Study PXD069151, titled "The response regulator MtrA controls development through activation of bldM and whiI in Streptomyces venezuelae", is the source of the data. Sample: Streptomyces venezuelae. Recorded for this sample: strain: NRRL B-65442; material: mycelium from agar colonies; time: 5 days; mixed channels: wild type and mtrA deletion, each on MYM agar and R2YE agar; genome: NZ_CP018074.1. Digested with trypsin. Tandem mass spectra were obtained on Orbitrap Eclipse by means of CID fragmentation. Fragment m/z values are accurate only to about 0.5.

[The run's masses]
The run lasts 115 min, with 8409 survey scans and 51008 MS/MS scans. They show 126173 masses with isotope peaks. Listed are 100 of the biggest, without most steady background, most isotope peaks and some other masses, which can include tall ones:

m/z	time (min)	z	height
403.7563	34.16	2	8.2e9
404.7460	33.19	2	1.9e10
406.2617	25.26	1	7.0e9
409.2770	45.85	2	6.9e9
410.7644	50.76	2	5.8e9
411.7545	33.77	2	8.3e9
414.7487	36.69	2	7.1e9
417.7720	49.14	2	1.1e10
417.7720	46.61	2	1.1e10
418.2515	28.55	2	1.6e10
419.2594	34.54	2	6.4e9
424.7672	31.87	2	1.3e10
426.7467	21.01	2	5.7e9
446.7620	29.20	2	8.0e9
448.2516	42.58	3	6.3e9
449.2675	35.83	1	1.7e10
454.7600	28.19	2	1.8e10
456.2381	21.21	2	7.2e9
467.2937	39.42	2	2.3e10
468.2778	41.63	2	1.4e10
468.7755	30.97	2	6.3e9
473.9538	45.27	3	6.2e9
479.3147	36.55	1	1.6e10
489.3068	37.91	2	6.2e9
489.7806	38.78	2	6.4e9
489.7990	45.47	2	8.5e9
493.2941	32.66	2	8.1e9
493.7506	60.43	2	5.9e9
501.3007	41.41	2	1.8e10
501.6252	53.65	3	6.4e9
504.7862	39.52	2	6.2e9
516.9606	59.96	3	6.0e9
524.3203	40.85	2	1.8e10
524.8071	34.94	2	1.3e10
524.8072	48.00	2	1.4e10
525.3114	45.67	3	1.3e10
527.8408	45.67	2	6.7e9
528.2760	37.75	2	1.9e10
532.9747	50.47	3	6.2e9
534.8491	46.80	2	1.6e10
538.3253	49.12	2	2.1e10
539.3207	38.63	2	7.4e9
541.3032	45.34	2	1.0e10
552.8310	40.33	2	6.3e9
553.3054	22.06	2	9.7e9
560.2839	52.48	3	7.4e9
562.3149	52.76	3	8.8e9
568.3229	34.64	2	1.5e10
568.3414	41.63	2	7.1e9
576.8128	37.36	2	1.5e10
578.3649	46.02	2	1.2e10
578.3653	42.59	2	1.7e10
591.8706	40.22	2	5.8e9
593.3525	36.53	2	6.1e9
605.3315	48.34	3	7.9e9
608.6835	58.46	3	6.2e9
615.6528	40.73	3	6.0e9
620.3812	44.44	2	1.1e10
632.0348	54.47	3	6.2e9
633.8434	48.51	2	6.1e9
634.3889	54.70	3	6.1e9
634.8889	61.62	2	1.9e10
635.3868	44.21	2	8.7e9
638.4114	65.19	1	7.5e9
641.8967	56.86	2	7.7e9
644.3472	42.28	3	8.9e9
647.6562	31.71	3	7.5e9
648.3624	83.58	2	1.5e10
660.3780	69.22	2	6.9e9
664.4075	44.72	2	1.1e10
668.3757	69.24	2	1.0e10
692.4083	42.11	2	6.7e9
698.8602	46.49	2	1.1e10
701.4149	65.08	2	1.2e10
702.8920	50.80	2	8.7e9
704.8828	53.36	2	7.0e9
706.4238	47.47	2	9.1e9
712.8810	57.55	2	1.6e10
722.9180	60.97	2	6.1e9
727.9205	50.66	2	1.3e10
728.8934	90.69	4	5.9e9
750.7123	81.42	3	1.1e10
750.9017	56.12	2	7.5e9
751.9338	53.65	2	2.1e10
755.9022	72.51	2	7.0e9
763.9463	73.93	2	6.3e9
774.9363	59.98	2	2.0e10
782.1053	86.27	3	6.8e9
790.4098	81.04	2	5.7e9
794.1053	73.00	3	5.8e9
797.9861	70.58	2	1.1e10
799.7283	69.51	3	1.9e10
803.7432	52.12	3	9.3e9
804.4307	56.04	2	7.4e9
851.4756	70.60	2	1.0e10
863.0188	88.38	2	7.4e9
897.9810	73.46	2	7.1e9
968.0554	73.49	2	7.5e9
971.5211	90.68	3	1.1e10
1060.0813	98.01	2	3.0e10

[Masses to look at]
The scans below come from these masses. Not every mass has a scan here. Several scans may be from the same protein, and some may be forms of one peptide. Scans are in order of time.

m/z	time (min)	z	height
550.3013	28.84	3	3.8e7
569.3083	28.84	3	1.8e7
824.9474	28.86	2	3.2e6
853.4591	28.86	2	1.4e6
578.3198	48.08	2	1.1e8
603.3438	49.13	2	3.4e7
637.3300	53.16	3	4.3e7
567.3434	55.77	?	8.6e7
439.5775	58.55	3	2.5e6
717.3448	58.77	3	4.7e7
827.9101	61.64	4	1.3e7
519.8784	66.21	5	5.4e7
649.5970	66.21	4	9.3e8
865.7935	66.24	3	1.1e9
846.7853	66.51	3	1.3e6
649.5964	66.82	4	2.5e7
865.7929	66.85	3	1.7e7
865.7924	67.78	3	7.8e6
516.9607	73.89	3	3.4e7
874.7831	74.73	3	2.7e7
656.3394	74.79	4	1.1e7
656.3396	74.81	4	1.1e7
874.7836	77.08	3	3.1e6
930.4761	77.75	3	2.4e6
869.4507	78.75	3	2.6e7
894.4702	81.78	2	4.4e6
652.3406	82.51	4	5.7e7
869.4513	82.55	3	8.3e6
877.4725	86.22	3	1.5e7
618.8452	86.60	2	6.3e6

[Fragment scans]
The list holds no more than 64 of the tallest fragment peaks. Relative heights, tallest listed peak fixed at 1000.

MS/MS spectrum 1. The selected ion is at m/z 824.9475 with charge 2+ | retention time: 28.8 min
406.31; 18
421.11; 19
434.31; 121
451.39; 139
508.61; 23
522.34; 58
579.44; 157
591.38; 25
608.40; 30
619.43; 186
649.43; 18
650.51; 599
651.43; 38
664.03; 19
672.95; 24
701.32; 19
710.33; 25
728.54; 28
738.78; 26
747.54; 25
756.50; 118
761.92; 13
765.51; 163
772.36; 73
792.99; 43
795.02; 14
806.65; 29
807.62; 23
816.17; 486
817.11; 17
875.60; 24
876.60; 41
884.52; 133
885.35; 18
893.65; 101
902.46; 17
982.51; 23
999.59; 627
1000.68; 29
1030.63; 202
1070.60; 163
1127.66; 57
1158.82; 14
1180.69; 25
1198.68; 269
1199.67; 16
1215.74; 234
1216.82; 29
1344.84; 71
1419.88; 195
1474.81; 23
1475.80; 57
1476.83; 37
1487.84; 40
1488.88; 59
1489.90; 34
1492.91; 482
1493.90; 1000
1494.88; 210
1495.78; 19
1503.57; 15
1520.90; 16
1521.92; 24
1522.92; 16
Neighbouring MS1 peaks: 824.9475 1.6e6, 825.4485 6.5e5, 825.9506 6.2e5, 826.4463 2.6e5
Assignments: 999.59 b6 | 650.51 y4 | 816.17 prec-H2O++ | 1198.68 b9 | 1215.74 y9 | 1030.63 y7 | 619.43 b3 | 1070.60 b7 | 765.51 y5 | 579.44 y3 | 451.39 y1 | 884.52 b5 | 434.31 b1 | 756.50 b4 | 893.65 y6 | 522.34 y2 | 1127.66 b8 | 876.60 y6-NH3 | 651.43 y4 isotope | 608.40 y9++ | 1000.68 b6 isotope | 1216.82 y9 isotope | 728.54 a4 | 747.54 y5-H2O | 591.38 a3 | 1180.69 b9-H2O | 875.60 y6-H2O | 982.51 b6-NH3 | 885.35 b5 isotope | 406.31 a1 | 1199.67 b9 isotope
Interpretation: (+304.21)-EGQHQDAGAK(+304.21)
Probability correct: 0.99
From: Fe-S cluster assembly protein SufB (sufB, A0A5P2AX96)

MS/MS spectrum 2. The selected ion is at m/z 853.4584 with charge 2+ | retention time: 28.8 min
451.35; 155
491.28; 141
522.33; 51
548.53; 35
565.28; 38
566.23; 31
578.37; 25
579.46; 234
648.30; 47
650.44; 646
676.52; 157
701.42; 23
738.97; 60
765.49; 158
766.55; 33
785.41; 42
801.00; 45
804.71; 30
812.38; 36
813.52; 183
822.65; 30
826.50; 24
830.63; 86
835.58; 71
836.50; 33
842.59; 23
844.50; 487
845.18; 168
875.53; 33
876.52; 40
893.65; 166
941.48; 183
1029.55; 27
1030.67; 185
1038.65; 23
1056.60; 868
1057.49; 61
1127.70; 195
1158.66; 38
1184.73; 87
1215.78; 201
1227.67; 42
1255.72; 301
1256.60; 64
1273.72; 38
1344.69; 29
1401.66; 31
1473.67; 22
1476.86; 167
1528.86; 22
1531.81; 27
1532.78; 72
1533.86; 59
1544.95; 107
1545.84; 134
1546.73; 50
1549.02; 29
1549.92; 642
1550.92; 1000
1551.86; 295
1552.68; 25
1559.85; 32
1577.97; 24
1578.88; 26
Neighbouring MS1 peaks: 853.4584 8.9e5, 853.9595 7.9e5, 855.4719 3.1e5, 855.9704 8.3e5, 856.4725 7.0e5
Compared with scan 1, this peptide measures about 57.02 Da heavier. The two peak together, so the shorter may have broken off the longer in the ion source. Recurring here: scan 1's y1, y2, y3, y4, y5, y6, y7 and y9. Moved by the same mass: scan 1's b1 to 491.28 (b2 here), b3 to 676.52 (b4 here), b4 to 813.52 (b5 here), b5 to 941.48 (b6 here), b6 to 1056.60 (b7 here).
Assignments: 1056.60 b7 | 650.44 y4 | 844.50 prec-H2O++ | 1255.72 b10 | 579.46 y3 | 1215.78 y9 | 1127.70 b8 | 1030.67 y7 | 813.52 b5 | 941.48 b6 | 893.65 y6 | 765.49 y5 | 676.52 b4 | 451.35 y1 | 491.28 b2 | 1184.73 b9 | 1256.60 b10 isotope | 1057.49 b7 isotope | 522.33 y2 | 1227.67 a10 | 876.52 y6-NH3 | 1158.66 y8 | 548.53 b3 | 766.55 y5 isotope | 875.53 y6-H2O | 1344.69 y10 | 1038.65 b7-H2O
Interpretation: (+304.21)-GEGQHQDAGAK(+304.21)
Probability correct: 0.99
From: Fe-S cluster assembly protein SufB (sufB, A0A5P2AX96)

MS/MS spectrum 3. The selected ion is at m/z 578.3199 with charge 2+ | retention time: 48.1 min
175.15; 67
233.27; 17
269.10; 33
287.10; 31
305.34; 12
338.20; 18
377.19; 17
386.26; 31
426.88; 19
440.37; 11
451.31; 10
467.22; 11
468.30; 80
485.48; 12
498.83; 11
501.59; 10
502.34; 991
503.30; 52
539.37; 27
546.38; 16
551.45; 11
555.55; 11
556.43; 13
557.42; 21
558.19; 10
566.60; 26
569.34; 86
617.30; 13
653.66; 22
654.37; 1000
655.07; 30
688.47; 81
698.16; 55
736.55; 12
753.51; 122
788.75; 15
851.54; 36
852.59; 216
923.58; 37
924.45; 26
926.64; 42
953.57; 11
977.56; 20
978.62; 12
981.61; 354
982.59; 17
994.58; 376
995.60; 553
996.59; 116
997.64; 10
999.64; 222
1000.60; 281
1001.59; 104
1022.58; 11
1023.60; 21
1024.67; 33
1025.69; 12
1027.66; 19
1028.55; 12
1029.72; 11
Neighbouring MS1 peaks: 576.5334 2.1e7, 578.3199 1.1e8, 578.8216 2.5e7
Assignments: 654.37 b3 | 502.34 y4 | 981.61 b6 | 852.59 b5 | 753.51 b4 | 569.34 prec-H2O++ | 688.47 y6 | 468.30 b1 | 175.15 y1 | 503.30 y4 isotope | 287.10 y2-NH3 | 386.26 y3-NH3 | 539.37 b2 | 982.59 b6 isotope
Interpretation: (+304.21)-YADVVER
Probability correct: 0.99
From: AAA family ATPase (DEJ47_05970, A0A5P2B8G0)

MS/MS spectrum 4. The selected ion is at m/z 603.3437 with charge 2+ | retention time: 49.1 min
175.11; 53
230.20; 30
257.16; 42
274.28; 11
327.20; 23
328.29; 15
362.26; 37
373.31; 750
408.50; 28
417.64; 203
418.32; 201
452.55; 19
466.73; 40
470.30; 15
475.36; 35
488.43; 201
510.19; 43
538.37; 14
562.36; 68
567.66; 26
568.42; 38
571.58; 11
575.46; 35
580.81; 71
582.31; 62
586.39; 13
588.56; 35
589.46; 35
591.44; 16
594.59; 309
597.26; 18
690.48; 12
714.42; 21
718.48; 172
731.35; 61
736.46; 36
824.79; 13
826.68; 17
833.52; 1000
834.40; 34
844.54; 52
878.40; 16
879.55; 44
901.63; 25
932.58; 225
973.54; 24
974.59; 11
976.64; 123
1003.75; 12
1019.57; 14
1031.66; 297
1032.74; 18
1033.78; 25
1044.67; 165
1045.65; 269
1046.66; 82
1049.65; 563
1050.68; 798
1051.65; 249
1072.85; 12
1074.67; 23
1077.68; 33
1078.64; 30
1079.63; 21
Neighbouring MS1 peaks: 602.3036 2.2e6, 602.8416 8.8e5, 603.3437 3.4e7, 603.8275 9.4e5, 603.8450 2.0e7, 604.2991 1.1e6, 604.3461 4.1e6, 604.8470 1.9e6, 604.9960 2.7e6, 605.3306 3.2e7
Assignments: 833.52 b5 | 373.31 y3 | 594.59 prec-H2O++ | 1031.66 b7 | 932.58 b6 | 488.43 y4 | 718.48 b4 | 731.35 y6 | 175.11 y1 | 844.54 y7 | 257.16 y2-NH3 | 362.26 b1 | 475.36 b2 | 589.46 b3 | 834.40 b5 isotope | 714.42 y6-NH3 | 1032.74 b7 isotope | 274.28 y2
Interpretation: (+304.21)-GLNEDVVR
Probability correct: 0.80
Other possibilities: (+304.21)-GINEDVVR - 0.20
The sequence fits with Ile and with Leu.
From: Fe-S cluster assembly protein SufB (sufB, A0A5P2AX96)

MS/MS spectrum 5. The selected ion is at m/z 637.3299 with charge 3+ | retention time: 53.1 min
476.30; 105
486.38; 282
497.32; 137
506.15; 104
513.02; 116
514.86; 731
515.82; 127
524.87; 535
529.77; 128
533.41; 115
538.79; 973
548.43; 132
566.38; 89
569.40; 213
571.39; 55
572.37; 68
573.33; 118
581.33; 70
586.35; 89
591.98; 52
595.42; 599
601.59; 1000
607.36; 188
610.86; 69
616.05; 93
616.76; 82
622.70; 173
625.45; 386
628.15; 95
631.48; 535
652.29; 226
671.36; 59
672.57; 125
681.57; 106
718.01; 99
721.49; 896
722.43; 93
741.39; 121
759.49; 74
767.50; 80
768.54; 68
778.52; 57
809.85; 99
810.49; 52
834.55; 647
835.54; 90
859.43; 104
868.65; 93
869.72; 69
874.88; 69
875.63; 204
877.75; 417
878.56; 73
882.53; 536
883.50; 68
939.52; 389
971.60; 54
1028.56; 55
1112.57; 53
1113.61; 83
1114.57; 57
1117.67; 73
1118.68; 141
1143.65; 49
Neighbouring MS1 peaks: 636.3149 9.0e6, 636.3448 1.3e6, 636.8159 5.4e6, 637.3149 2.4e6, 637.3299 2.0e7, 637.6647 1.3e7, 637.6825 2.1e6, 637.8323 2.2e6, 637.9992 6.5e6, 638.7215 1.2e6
Assignments: 538.79 b7++ | 721.49 y6 | 514.86 y9++ | 834.55 y7 | 595.42 b8++ | 882.53 b5 | 631.48 prec-H2O+++ | 939.52 b6 | 486.38 y8++ | 652.29 b9++ | 569.40 b2 | 607.36 y5 | 476.30 y4 | 718.01 b10++ | 868.65 b13++ | 722.43 y6 isotope | 835.54 y7 isotope | 586.35 b8-H2O++ | 767.50 b4 | 759.49 b11-H2O++ | 572.37 y10++ | 883.50 b5 isotope | 671.36 y12++ | 1028.56 y9 | 971.60 y8 | 1143.65 y10
Interpretation: (+304.21)-TYPTDGHLNMTTVR
Probability correct: 0.99
From: endopeptidase La (DEJ46_13065, A0A5P2AUP1)

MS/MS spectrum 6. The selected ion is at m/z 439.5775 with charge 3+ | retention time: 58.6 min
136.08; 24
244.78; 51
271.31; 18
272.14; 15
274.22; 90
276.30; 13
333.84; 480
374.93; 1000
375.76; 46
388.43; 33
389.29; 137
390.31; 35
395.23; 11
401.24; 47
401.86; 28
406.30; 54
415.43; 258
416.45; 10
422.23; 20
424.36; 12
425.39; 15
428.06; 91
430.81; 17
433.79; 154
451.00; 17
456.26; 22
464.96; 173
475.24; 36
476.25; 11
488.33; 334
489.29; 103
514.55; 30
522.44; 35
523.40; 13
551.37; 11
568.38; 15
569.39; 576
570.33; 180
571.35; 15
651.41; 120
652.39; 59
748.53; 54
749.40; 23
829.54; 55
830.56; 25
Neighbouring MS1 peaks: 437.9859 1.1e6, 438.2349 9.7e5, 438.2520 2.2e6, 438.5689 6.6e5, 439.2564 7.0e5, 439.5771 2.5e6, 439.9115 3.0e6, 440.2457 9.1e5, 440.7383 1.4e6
Assignments: 374.93 y6++ | 569.39 b2 | 333.84 b3++ | 488.33 y4 | 415.43 b4++ | 570.33 b2 isotope | 464.96 b5++ | 433.79 prec-H2O+++ | 389.29 y3 | 651.41 y5 | 489.29 y4 isotope | 274.22 y2 | 652.39 y5 isotope | 829.54 b4 | 748.53 y6 | 406.30 b1 | 244.78 y4++ | 522.44 b6++ | 390.31 y3 isotope | 830.56 b4 isotope | 136.08 immonium Y | 749.40 y6 isotope
Interpretation: (+304.21)-TYPYVDVR
Probability correct: 0.99
From: Fe-S cluster assembly protein SufB (sufB, A0A5P2AX96)

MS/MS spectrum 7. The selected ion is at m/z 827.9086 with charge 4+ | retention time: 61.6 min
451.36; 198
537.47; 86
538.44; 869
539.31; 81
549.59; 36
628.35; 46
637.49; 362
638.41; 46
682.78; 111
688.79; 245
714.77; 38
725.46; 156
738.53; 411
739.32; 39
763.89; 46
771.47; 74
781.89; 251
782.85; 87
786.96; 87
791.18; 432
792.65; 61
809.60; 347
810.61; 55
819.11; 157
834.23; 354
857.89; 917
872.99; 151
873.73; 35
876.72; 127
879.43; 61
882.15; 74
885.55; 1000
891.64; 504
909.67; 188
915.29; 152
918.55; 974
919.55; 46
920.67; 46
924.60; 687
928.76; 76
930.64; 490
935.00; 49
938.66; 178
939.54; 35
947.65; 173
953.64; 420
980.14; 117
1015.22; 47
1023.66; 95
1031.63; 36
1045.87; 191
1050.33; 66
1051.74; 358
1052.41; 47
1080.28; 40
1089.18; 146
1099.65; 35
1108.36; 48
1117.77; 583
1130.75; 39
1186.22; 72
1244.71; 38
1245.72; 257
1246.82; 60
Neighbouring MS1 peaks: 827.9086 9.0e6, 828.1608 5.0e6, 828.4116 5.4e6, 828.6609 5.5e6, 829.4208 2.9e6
Assignments: 857.89 b20+++ | 538.44 y2 | 924.60 b22+++ | 1117.77 b17++ | 891.64 b21+++ | 930.64 b13++ | 791.18 b18+++ | 953.64 b23+++ | 738.53 y4 | 637.49 y3 | 834.23 b19+++ | 809.60 y5 | 1245.72 b8 or y9-H2O | 688.79 y16+++ | 451.36 y1 | 938.66 y6 | 725.46 y11++ | 872.99 b12++ | 1089.18 b16++ | 980.14 b14++ | 1023.66 b15++ or y16-H2O++ | 539.31 y2 isotope | 771.47 b4 | 1186.22 b18++ | 792.65 y5-NH3 | 810.61 y5 isotope | 638.41 y3 isotope | 1031.63 b6 | 939.54 y6 isotope
Interpretation: (+304.21)-SDTYPYVDVREDDVSMGHEATVSK(+304.21)
Probability correct: 0.99
From: Fe-S cluster assembly protein SufB (sufB, A0A5P2AX96)

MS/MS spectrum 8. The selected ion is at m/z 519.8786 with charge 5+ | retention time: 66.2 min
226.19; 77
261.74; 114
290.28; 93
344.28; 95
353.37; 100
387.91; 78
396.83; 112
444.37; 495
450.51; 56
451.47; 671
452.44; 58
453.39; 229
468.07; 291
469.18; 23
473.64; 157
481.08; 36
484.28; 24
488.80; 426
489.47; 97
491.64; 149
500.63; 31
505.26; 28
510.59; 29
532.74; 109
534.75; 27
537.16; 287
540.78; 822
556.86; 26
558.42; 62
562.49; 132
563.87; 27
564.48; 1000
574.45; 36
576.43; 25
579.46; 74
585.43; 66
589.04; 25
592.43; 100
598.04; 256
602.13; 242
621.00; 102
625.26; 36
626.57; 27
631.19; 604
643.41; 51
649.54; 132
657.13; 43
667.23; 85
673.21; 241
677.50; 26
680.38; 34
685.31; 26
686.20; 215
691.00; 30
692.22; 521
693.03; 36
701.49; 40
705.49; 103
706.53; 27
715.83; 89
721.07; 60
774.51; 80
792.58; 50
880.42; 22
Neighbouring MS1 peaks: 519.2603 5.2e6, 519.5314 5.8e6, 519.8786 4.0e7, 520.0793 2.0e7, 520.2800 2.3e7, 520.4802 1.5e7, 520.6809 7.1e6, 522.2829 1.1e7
Assignments: 564.48 a3 or y14+++ | 540.78 y13+++ | 451.47 y1 | 631.19 y16+++ | 468.07 y11+++ | 598.04 b9++ | 673.21 y10++ | 562.49 y3-NH3 or b8++ | 261.74 y2++ | 705.49 b4 | 592.43 b3 | 290.28 y3++ | 579.46 y3 | 452.44 y1 isotope | 792.58 b5 | 701.49 y11++ | 574.45 b3-H2O | 691.00 b11++ | 706.53 b4 isotope | 626.57 b10++
Interpretation: (+304.21)-GETLSIAFAGEGQHQDAGAK(+304.21)
Probability correct: 0.99
From: Fe-S cluster assembly protein SufB (sufB, A0A5P2AX96)

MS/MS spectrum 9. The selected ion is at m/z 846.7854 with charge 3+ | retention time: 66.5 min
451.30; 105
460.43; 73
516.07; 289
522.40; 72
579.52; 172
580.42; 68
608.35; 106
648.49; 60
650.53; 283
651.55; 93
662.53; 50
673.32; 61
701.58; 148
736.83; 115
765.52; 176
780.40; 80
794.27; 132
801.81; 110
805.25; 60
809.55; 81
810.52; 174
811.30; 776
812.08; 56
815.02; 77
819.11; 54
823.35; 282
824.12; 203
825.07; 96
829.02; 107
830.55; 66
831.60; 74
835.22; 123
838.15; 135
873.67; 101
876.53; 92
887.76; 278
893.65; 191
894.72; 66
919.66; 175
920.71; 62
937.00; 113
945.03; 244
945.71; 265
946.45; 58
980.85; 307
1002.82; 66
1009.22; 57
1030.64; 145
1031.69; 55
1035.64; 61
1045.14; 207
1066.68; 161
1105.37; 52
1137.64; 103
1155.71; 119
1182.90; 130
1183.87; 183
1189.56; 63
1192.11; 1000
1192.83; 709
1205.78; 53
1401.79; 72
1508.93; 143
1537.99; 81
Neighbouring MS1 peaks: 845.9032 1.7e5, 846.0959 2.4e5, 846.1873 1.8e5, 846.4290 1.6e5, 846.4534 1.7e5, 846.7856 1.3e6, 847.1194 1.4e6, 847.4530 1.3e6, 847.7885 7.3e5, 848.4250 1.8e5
Compared with scan 8, this peptide measures about 57.02 Da lighter. Shared peaks include that scan's y1, y3 and y11++. Shifted by that mass, divided by the ion's charge: scan 8's b4 to 648.49 (b3 here), b11++ to 662.53 (b10++ here).
Assignments: 980.85 b16++ | 516.07 y7++ | 650.53 y4 | 823.35 b13++ | 887.76 b14++ | 945.03 b15++ | 893.65 y6 | 765.52 y5 | 919.66 b6 | 810.52 y13++ | 579.52 y3 | 1066.68 b7 | 701.58 y11++ | 1030.64 y7 | 1508.93 b12 | 736.83 y12++ | 608.35 y9++ | 451.30 y1 | 1137.64 b8 | 651.55 y4 isotope | 876.53 y6-NH3 | 522.40 y2 | 1401.79 y11 | 580.42 y3 isotope | 830.55 b5-H2O | 1002.82 y17++ | 894.72 y6 isotope | 920.71 b6 isotope | 1035.64 b18-H2O++ | 648.49 b3 | 1009.22 b17++ | 1031.69 y7 isotope | 662.53 b10++
Interpretation: (+304.21)-ETLSIAFAGEGQHQDAGAK(+304.21)
Probability correct: 0.99
From: Fe-S cluster assembly protein SufB (sufB, A0A5P2AX96)

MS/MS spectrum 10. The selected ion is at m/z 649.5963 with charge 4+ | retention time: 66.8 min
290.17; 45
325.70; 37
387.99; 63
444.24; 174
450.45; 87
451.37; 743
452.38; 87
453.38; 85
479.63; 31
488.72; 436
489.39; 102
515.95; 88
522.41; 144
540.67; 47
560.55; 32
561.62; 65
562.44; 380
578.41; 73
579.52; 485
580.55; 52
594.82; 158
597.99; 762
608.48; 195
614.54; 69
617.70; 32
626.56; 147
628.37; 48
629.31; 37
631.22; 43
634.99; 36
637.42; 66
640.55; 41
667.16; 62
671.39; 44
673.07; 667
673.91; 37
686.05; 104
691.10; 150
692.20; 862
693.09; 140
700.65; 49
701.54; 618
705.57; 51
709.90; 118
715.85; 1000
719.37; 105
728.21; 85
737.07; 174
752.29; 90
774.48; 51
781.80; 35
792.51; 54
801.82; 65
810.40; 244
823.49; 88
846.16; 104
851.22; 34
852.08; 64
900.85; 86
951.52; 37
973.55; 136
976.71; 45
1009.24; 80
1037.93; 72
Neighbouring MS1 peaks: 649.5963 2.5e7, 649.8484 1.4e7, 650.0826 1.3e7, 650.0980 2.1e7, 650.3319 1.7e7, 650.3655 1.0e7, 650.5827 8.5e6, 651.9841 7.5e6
The same neutral mass as scan 8, in a different charge state. The peaks in common include that scan's b5, b9++, b10++, b11++, y1, y3, y10++ and y11++.
Assignments: 597.99 b9++ | 451.37 y1 | 673.07 y10++ | 701.54 y11++ | 579.52 y3 | 562.44 b8++ or y3-NH3 | 810.40 y13++ | 608.48 y9++ | 737.07 y12++ | 691.10 b11++ | 626.56 b10++ | 522.41 y2 | 973.55 b16++ | 719.37 b12++ | 846.16 y14++ | 515.95 y7++ | 452.38 y1 isotope | 1009.24 b17++ | 852.08 b14++ | 792.51 b5 | 580.55 y3 isotope | 705.57 b4 | 976.71 b7
Interpretation: (+304.21)-GETLSIAFAGEGQHQDAGAK(+304.21)
Probability correct: 0.99
From: Fe-S cluster assembly protein SufB (sufB, A0A5P2AX96)

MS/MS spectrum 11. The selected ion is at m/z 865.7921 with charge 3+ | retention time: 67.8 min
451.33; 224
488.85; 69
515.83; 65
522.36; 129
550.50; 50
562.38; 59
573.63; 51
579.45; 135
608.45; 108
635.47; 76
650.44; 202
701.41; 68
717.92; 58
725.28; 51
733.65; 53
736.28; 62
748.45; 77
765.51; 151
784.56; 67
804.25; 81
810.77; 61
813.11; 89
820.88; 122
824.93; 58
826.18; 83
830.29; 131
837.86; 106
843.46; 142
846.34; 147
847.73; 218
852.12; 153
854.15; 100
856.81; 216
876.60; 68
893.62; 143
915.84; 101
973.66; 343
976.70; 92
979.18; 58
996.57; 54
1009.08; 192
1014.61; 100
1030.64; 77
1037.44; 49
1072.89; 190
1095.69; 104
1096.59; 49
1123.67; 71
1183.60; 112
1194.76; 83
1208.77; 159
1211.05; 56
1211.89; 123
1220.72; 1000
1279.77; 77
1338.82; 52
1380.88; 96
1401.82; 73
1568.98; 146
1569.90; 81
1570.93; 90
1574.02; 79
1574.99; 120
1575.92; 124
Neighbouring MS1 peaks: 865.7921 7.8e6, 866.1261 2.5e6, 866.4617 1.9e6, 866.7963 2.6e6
Same neutral mass as scan 10, at another charge. The peaks in common include scan 10's b17++, y1, y2, y3, y7++, y9++, y11++ and y14++.
Assignments: 973.66 b16++ | 451.33 y1 | 650.44 y4 | 1009.08 b17++ | 1072.89 b19++ | 852.12 b14++ | 765.51 y5 | 846.34 y14++ | 893.62 y6 | 579.45 y3 | 522.36 y2 | 608.45 y9++ | 1095.69 a8 | 915.84 b15++ | 1380.88 b11 | 976.70 b7 | 1194.76 b9 | 748.45 y5-NH3 | 1030.64 y7 | 1401.82 y11 | 1123.67 b8 | 488.85 b7++ | 701.41 y11++ | 876.60 y6-NH3 | 515.83 y7++ | 1037.44 b18++
Interpretation: (+304.21)-GETLSIAFAGEGQHQDAGAK(+304.21)
Probability correct: 0.99
From: Fe-S cluster assembly protein SufB (sufB, A0A5P2AX96)

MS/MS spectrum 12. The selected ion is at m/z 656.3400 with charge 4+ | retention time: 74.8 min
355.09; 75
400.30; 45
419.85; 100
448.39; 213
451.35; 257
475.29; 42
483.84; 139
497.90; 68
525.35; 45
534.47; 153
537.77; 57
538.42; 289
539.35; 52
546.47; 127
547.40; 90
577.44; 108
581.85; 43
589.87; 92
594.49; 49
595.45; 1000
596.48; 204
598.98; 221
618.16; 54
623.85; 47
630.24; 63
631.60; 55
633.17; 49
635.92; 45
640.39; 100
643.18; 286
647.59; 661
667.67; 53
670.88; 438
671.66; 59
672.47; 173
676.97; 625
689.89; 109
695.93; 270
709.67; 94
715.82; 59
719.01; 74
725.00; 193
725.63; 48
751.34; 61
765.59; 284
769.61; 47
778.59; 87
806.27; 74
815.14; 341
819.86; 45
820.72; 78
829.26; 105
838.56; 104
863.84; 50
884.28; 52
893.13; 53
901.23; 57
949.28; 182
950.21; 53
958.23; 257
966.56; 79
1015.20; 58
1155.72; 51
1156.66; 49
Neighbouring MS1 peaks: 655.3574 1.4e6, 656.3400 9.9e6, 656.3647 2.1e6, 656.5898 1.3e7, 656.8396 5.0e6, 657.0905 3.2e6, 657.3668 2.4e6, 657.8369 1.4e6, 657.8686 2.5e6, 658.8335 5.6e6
Assignments: 595.45 y3 | 815.14 b12++ | 538.42 y2 | 765.59 b11++ | 695.93 y10-H2O++ | 958.23 b15++ | 451.35 y1 | 598.98 b9-H2O++ | 448.39 b6++ | 596.48 y3 isotope | 672.47 b10++ | 534.47 b8++ | 483.84 b7++ | 546.47 b3 | 577.44 y3-H2O | 829.26 y12++ | 838.56 b5 | 419.85 b5++ | 640.39 y9++ | 778.59 y11++ | 966.56 b7 | 497.90 y7++ | 893.13 y14++ | 539.35 y2 isotope | 475.29 b2
Interpretation: (+304.21)-AVAYEGATM(+15.99)EWVDGNIGSK(+304.21)
Probability correct: 0.99
From: Fe-S cluster assembly protein SufB (sufB, A0A5P2AX96)

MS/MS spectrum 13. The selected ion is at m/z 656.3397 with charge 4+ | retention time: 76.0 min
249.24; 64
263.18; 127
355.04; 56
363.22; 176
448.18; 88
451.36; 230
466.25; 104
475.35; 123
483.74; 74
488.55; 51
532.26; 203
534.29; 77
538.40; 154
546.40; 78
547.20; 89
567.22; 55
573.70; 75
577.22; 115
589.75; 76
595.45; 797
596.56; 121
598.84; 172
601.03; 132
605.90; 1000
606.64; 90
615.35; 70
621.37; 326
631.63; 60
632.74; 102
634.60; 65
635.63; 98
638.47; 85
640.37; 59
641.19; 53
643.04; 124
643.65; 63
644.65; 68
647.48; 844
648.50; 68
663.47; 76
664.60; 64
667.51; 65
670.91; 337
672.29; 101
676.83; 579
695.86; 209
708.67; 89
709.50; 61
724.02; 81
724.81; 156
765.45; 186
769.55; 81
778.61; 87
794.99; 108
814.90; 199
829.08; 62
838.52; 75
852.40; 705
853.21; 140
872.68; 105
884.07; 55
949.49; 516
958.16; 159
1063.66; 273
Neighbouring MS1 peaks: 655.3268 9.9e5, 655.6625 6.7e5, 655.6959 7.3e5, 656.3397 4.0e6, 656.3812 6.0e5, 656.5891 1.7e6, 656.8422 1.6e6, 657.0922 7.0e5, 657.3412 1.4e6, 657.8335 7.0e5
The same precursor as scan 12. The peaks in common include scan 12's b12++, b15++, y1, y2, y3, y9++, y11++ and y12++.
Assignments: 595.45 y3 | 451.36 y1 | 814.90 b12++ | 765.45 b11++ | 598.84 b9-H2O++ | 958.16 b15++ | 538.40 y2 | 475.35 b2 | 596.56 y3 isotope | 872.68 b13++ | 672.29 b10++ | 708.67 y4 | 778.61 y11++ | 769.55 y11-H2O++ | 546.40 b3 | 663.47 b10-H2O++ | 838.52 b5 | 829.08 y12++ | 640.37 y9++ | 884.07 y14-H2O++
Interpretation: (+304.21)-AVAYEGATM(+15.99)EWVDGNIGSK(+304.21)
Probability correct: 0.98
From: Fe-S cluster assembly protein SufB (sufB, A0A5P2AX96)

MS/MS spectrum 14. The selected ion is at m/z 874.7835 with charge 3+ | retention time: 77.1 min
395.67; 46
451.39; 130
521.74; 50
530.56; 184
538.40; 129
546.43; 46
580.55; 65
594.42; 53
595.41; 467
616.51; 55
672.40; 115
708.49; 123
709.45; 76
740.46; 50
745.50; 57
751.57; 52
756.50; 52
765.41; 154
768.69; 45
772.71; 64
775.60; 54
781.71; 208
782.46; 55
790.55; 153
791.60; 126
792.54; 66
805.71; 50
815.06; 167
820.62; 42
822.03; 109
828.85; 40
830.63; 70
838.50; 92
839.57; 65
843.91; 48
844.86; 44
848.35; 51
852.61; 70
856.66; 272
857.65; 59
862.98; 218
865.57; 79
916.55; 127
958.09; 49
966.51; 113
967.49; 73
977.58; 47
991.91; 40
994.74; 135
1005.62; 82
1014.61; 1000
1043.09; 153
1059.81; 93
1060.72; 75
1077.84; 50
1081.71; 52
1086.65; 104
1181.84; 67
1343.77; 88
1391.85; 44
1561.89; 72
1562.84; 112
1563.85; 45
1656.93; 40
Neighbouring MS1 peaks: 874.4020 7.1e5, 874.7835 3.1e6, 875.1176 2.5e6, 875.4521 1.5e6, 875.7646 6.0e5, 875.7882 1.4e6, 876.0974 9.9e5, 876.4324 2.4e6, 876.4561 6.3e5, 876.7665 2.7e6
The same neutral mass as scan 13, at another charge. Shared peaks include scan 13's b5, b10++, b11++, b12++, y1, y2, y3 and y4.
Assignments: 1014.61 b16++ | 595.41 y3 | 815.06 b12++ | 765.41 b11++ | 1043.09 b17++ | 994.74 y7 | 451.39 y1 | 538.40 y2 | 708.49 y4 | 672.40 b10++ | 966.51 b7 | 1086.65 b18++ | 838.50 b5 | 1343.77 b10 | 1005.62 b16-H2O++ | 967.49 b7 isotope | 756.50 b11-H2O++ | 977.58 y7-NH3 | 546.43 b3 | 1656.93 y12
Interpretation: (+304.21)-AVAYEGATM(+15.99)EWVDGNIGSK(+304.21)
Probability correct: 0.99
From: Fe-S cluster assembly protein SufB (sufB, A0A5P2AX96)

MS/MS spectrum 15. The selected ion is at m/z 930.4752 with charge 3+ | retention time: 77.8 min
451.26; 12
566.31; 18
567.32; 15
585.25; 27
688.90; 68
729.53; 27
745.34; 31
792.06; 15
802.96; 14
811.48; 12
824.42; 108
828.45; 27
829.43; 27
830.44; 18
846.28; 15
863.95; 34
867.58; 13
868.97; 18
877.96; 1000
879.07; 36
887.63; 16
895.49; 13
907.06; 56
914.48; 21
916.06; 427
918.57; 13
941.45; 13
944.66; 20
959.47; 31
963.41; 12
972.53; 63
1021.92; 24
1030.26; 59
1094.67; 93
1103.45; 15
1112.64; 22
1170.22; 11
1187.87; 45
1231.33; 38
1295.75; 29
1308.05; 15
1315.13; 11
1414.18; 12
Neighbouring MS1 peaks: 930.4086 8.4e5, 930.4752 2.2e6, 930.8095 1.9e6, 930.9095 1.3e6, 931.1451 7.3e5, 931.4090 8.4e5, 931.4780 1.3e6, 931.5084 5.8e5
Assignments: 916.06 y10++ | 1094.67 y13++ | 688.90 y6++ | 972.53 y11++ | 1030.26 y12++ | 907.06 y10-H2O++ | 1187.87 y14++ | 1231.33 y15++ | 959.47 b8 | 1295.75 y16++ | 585.25 b5-NH3 | 729.53 y3 | 829.43 b7-NH3 | 828.45 b7-H2O | 1112.64 b16++ | 914.48 b13-H2O++
Interpretation: QAESWEDLPEDIK(+304.21)NTYDK(+304.21)
Probability correct: 0.99
From: Fe-S cluster assembly protein SufB (sufB, A0A5P2AX96)

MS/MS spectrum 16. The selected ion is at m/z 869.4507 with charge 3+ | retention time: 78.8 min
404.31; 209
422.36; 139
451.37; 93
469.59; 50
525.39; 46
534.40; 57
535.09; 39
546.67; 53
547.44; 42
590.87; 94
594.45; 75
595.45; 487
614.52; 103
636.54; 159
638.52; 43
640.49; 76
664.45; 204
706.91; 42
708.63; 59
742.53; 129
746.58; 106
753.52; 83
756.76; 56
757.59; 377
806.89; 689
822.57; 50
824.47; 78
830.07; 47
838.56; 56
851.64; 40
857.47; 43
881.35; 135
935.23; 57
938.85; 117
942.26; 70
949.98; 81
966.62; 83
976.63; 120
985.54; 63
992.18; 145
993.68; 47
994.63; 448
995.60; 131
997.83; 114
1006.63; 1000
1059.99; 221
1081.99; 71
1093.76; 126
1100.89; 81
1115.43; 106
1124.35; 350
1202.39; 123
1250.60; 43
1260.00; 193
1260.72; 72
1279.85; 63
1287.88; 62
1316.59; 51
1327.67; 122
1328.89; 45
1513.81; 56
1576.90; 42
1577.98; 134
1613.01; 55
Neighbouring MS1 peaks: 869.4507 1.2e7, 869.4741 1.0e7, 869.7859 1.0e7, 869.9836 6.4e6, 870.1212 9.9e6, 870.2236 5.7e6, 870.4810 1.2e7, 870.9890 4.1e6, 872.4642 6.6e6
Against scan 14, this peptide measures about 16.00 Da lighter. The peaks in common include that scan's b5, b7, y1, y3, y4 and y7. Shifted by that mass, divided by the ion's charge: scan 14's b10 to 1327.67, b10++ to 664.45, b11++ to 757.59, b12++ to 806.89, b16++ to 1006.63.
Assignments: 1006.63 b16++ | 806.89 b12++ | 595.45 y3 | 994.63 y7 | 757.59 b11++ | 664.45 b10++ | 995.60 y7 isotope | 1093.76 y8 | 1327.67 b10 | 976.63 y7-H2O | 997.83 b16-H2O++ | 590.87 b9-H2O++ | 451.37 y1 | 966.62 b7 | 640.49 y9++ | 1279.85 y9 | 708.63 y4 | 1513.81 b11 | 838.56 b5 | 1613.01 b12 | 822.57 y5
Interpretation: (+304.21)-AVAYEGATMEWVDGNIGSK(+304.21)
Probability correct: 0.99
From: Fe-S cluster assembly protein SufB (sufB, A0A5P2AX96)

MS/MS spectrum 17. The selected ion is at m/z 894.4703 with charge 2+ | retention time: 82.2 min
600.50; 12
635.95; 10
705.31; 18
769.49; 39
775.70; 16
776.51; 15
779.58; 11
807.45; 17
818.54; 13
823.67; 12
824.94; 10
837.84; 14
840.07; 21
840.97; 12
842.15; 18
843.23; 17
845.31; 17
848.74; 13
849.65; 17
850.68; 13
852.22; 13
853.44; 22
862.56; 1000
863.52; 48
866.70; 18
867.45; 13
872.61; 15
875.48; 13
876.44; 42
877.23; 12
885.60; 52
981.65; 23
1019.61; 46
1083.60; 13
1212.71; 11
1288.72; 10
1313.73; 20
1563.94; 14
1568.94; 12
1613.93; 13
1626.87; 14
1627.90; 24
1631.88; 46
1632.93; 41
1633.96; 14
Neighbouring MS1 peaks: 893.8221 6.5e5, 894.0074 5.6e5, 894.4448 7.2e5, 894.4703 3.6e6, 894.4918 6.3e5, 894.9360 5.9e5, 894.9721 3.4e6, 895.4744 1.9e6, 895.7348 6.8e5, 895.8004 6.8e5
Assignments: 885.60 prec-H2O++ | 981.65 b6
Interpretation: (+304.21)-GLTEFEAM(+15.99)AMIVR
Probability correct: 0.75
Other possibilities: (+304.21)-GLTEFEAMAM(+15.99)IVR - 0.15
Too few site-determining ions to place the modification firmly.
From: Fe-S cluster assembly protein SufB (sufB, A0A5P2AX96)

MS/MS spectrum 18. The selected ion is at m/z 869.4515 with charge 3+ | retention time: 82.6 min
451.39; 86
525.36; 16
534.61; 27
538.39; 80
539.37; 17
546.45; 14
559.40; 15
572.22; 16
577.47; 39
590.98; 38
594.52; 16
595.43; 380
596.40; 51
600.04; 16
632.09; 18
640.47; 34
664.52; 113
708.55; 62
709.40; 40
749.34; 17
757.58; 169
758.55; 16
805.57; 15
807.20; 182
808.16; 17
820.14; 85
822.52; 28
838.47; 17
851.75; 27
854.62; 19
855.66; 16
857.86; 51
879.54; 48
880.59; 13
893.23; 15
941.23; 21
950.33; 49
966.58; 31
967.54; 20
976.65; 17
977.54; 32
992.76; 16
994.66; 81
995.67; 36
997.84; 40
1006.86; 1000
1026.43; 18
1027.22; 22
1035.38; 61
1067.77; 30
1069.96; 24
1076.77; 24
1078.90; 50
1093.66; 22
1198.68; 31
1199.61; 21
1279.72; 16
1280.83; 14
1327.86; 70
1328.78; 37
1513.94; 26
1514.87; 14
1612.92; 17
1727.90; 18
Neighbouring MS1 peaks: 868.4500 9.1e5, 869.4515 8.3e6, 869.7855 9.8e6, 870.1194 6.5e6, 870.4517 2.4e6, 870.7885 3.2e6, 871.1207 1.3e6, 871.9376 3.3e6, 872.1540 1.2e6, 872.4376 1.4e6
Same precursor as scan 16, but 4 min later. The peaks in common include that scan's y1, y3, y4, y5, y7, y8, y9 and y9++.
Assignments: 1006.86 b16++ | 595.43 y3 | 807.20 b12++ | 757.58 b11++ | 664.52 b10++ | 451.39 y1 | 994.66 y7 | 538.39 y2 | 1327.86 b10 | 708.55 y4 | 596.40 y3 isotope | 879.54 y6 | 577.47 y3-H2O | 590.98 b9-H2O++ | 1328.78 b10 isotope | 995.67 y7 isotope | 640.47 y9++ | 977.54 y7-NH3 | 1198.68 b9 | 966.58 b7 | 1067.77 b8 | 822.52 y5 | 1513.94 b11 | 1093.66 y8 | 1199.61 b9 isotope | 967.54 b7 isotope | 1727.90 b13 | 539.37 y2 isotope | 1279.72 y9 | 1514.87 b11 isotope | 1280.83 y9 isotope | 546.45 b3 | 880.59 y6 isotope
Interpretation: (+304.21)-AVAYEGATMEWVDGNIGSK(+304.21)
Probability correct: 0.99
From: Fe-S cluster assembly protein SufB (sufB, A0A5P2AX96)

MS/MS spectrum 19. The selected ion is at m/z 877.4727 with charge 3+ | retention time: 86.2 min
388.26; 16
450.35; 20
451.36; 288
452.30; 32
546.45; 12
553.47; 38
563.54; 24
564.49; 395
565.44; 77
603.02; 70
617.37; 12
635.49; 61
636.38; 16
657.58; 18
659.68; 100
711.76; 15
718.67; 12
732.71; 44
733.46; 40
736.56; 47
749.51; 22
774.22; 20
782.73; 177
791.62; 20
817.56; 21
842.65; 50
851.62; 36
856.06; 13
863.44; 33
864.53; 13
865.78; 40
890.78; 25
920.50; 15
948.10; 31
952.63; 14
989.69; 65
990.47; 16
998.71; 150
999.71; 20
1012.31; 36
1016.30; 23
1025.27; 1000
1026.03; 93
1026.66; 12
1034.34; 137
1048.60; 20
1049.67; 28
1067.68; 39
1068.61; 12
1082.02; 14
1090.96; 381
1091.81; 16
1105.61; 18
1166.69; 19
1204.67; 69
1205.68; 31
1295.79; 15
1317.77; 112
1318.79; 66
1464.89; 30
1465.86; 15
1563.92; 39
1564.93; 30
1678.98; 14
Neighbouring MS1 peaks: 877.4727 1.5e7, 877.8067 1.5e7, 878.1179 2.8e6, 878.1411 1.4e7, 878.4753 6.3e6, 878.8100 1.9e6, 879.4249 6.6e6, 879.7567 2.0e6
Assignments: 1025.27 b16-H2O++ | 564.49 y2 | 1090.96 b17++ | 451.36 y1 | 782.73 b11++ | 998.71 b15++ | 1034.34 b16++ | 1317.77 b9 | 659.68 b9++ | 565.44 y2 isotope | 1204.67 b8 | 1318.79 b9 isotope | 989.69 b15-H2O++ | 635.49 y3 | 736.56 y4 | 1563.92 b11 | 1067.68 y7 | 851.62 y5 | 452.30 y1 isotope | 1205.68 b8 isotope | 948.10 b14++ | 1464.89 b10 | 1049.67 y7-H2O | 890.78 b13++ | 1048.60 b6 | 791.62 b4 | 1166.69 y8 | 1105.61 b7 | 636.38 y3 isotope | 920.50 b5 | 1465.86 b10 isotope | 1678.98 b12 | 952.63 y6 | 1068.61 y7 isotope
Interpretation: (+304.21)-EDLEEQGVIFVDTDTALK(+304.21)
Probability correct: 0.99
From: Fe-S cluster assembly protein SufB (sufB, A0A5P2AX96)

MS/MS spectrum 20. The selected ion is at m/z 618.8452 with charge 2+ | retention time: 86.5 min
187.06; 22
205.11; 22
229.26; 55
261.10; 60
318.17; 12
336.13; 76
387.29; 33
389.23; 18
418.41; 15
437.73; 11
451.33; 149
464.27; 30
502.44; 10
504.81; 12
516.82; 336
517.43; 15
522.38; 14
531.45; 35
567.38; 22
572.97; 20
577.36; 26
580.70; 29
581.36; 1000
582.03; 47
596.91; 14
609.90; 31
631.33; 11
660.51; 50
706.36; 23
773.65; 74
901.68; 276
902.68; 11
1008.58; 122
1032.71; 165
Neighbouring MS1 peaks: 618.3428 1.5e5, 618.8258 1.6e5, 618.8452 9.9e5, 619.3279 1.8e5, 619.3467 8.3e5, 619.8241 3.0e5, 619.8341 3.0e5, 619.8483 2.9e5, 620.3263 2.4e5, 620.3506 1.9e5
Assignments: 901.68 b5 | 1032.71 b6 | 336.13 y3 | 773.65 b4 | 660.51 b3 | 531.45 b2 | 609.90 prec-H2O++ | 464.27 y4 | 577.36 y5 | 706.36 y6 | 205.11 y2 | 187.06 y2-H2O | 418.41 b1 | 902.68 b5 isotope
Interpretation: (+304.21)-LIELQMEG
Probability correct: 0.99
From: Fe-S cluster assembly protein SufB (sufB, A0A5P2AX96)

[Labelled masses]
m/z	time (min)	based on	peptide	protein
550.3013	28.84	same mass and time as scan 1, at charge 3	(+304.21)-EGQHQDAGAK(+304.21)	sufB
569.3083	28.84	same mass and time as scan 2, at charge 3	(+304.21)-GEGQHQDAGAK(+304.21)	sufB
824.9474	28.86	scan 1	(+304.21)-EGQHQDAGAK(+304.21)	sufB
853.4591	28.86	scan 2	(+304.21)-GEGQHQDAGAK(+304.21)	sufB
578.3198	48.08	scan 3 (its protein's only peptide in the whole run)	(+304.21)-YADVVER	AAA family ATPase (A0A5P2B8G0) (rests on one peptide)
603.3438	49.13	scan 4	(+304.21)-GLNEDVVR (I or L uncertain)	sufB
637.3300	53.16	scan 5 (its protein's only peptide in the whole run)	(+304.21)-TYPTDGHLNMTTVR	endopeptidase La (A0A5P2AUP1) (rests on one peptide)
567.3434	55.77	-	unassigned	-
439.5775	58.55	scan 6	(+304.21)-TYPYVDVR	sufB
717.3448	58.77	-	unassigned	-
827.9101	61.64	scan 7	(+304.21)-SDTYPYVDVREDDVSMGHEATVSK(+304.21)	sufB
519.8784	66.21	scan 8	(+304.21)-GETLSIAFAGEGQHQDAGAK(+304.21)	sufB
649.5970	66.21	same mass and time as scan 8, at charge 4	(+304.21)-GETLSIAFAGEGQHQDAGAK(+304.21)	sufB
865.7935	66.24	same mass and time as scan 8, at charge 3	(+304.21)-GETLSIAFAGEGQHQDAGAK(+304.21)	sufB
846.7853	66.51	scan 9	(+304.21)-ETLSIAFAGEGQHQDAGAK(+304.21)	sufB
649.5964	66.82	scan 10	(+304.21)-GETLSIAFAGEGQHQDAGAK(+304.21)	sufB
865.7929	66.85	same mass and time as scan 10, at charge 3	(+304.21)-GETLSIAFAGEGQHQDAGAK(+304.21)	sufB
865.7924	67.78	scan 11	(+304.21)-GETLSIAFAGEGQHQDAGAK(+304.21)	sufB
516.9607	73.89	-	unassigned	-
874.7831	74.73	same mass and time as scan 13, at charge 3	(+304.21)-AVAYEGATM(+15.99)EWVDGNIGSK(+304.21)	sufB
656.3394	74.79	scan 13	(+304.21)-AVAYEGATM(+15.99)EWVDGNIGSK(+304.21)	sufB
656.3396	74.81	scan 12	(+304.21)-AVAYEGATM(+15.99)EWVDGNIGSK(+304.21)	sufB
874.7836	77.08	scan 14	(+304.21)-AVAYEGATM(+15.99)EWVDGNIGSK(+304.21)	sufB
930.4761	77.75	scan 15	QAESWEDLPEDIK(+304.21)NTYDK(+304.21)	sufB
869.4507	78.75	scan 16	(+304.21)-AVAYEGATMEWVDGNIGSK(+304.21)	sufB
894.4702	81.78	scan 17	(+304.21)-GLTEFEAM(+15.99)AMIVR (site uncertain)	sufB
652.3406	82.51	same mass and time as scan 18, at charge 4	(+304.21)-AVAYEGATMEWVDGNIGSK(+304.21)	sufB
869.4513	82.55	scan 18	(+304.21)-AVAYEGATMEWVDGNIGSK(+304.21)	sufB
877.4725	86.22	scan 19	(+304.21)-EDLEEQGVIFVDTDTALK(+304.21)	sufB
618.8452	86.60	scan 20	(+304.21)-LIELQMEG	sufB

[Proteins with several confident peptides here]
- Scans 1, 2, 4, 6, 7, 8, 9, 10, 11, 12, 13, 14, 15, 16, 17, 18, 19 and 20: 12 peptides of Fe-S cluster assembly protein SufB (sufB, A0A5P2AX96). These scans cover residues 33-40, 93-110, 140-157, 282-300, 317-336, 392-415, 428-440 and 461-468 of its 471 residues.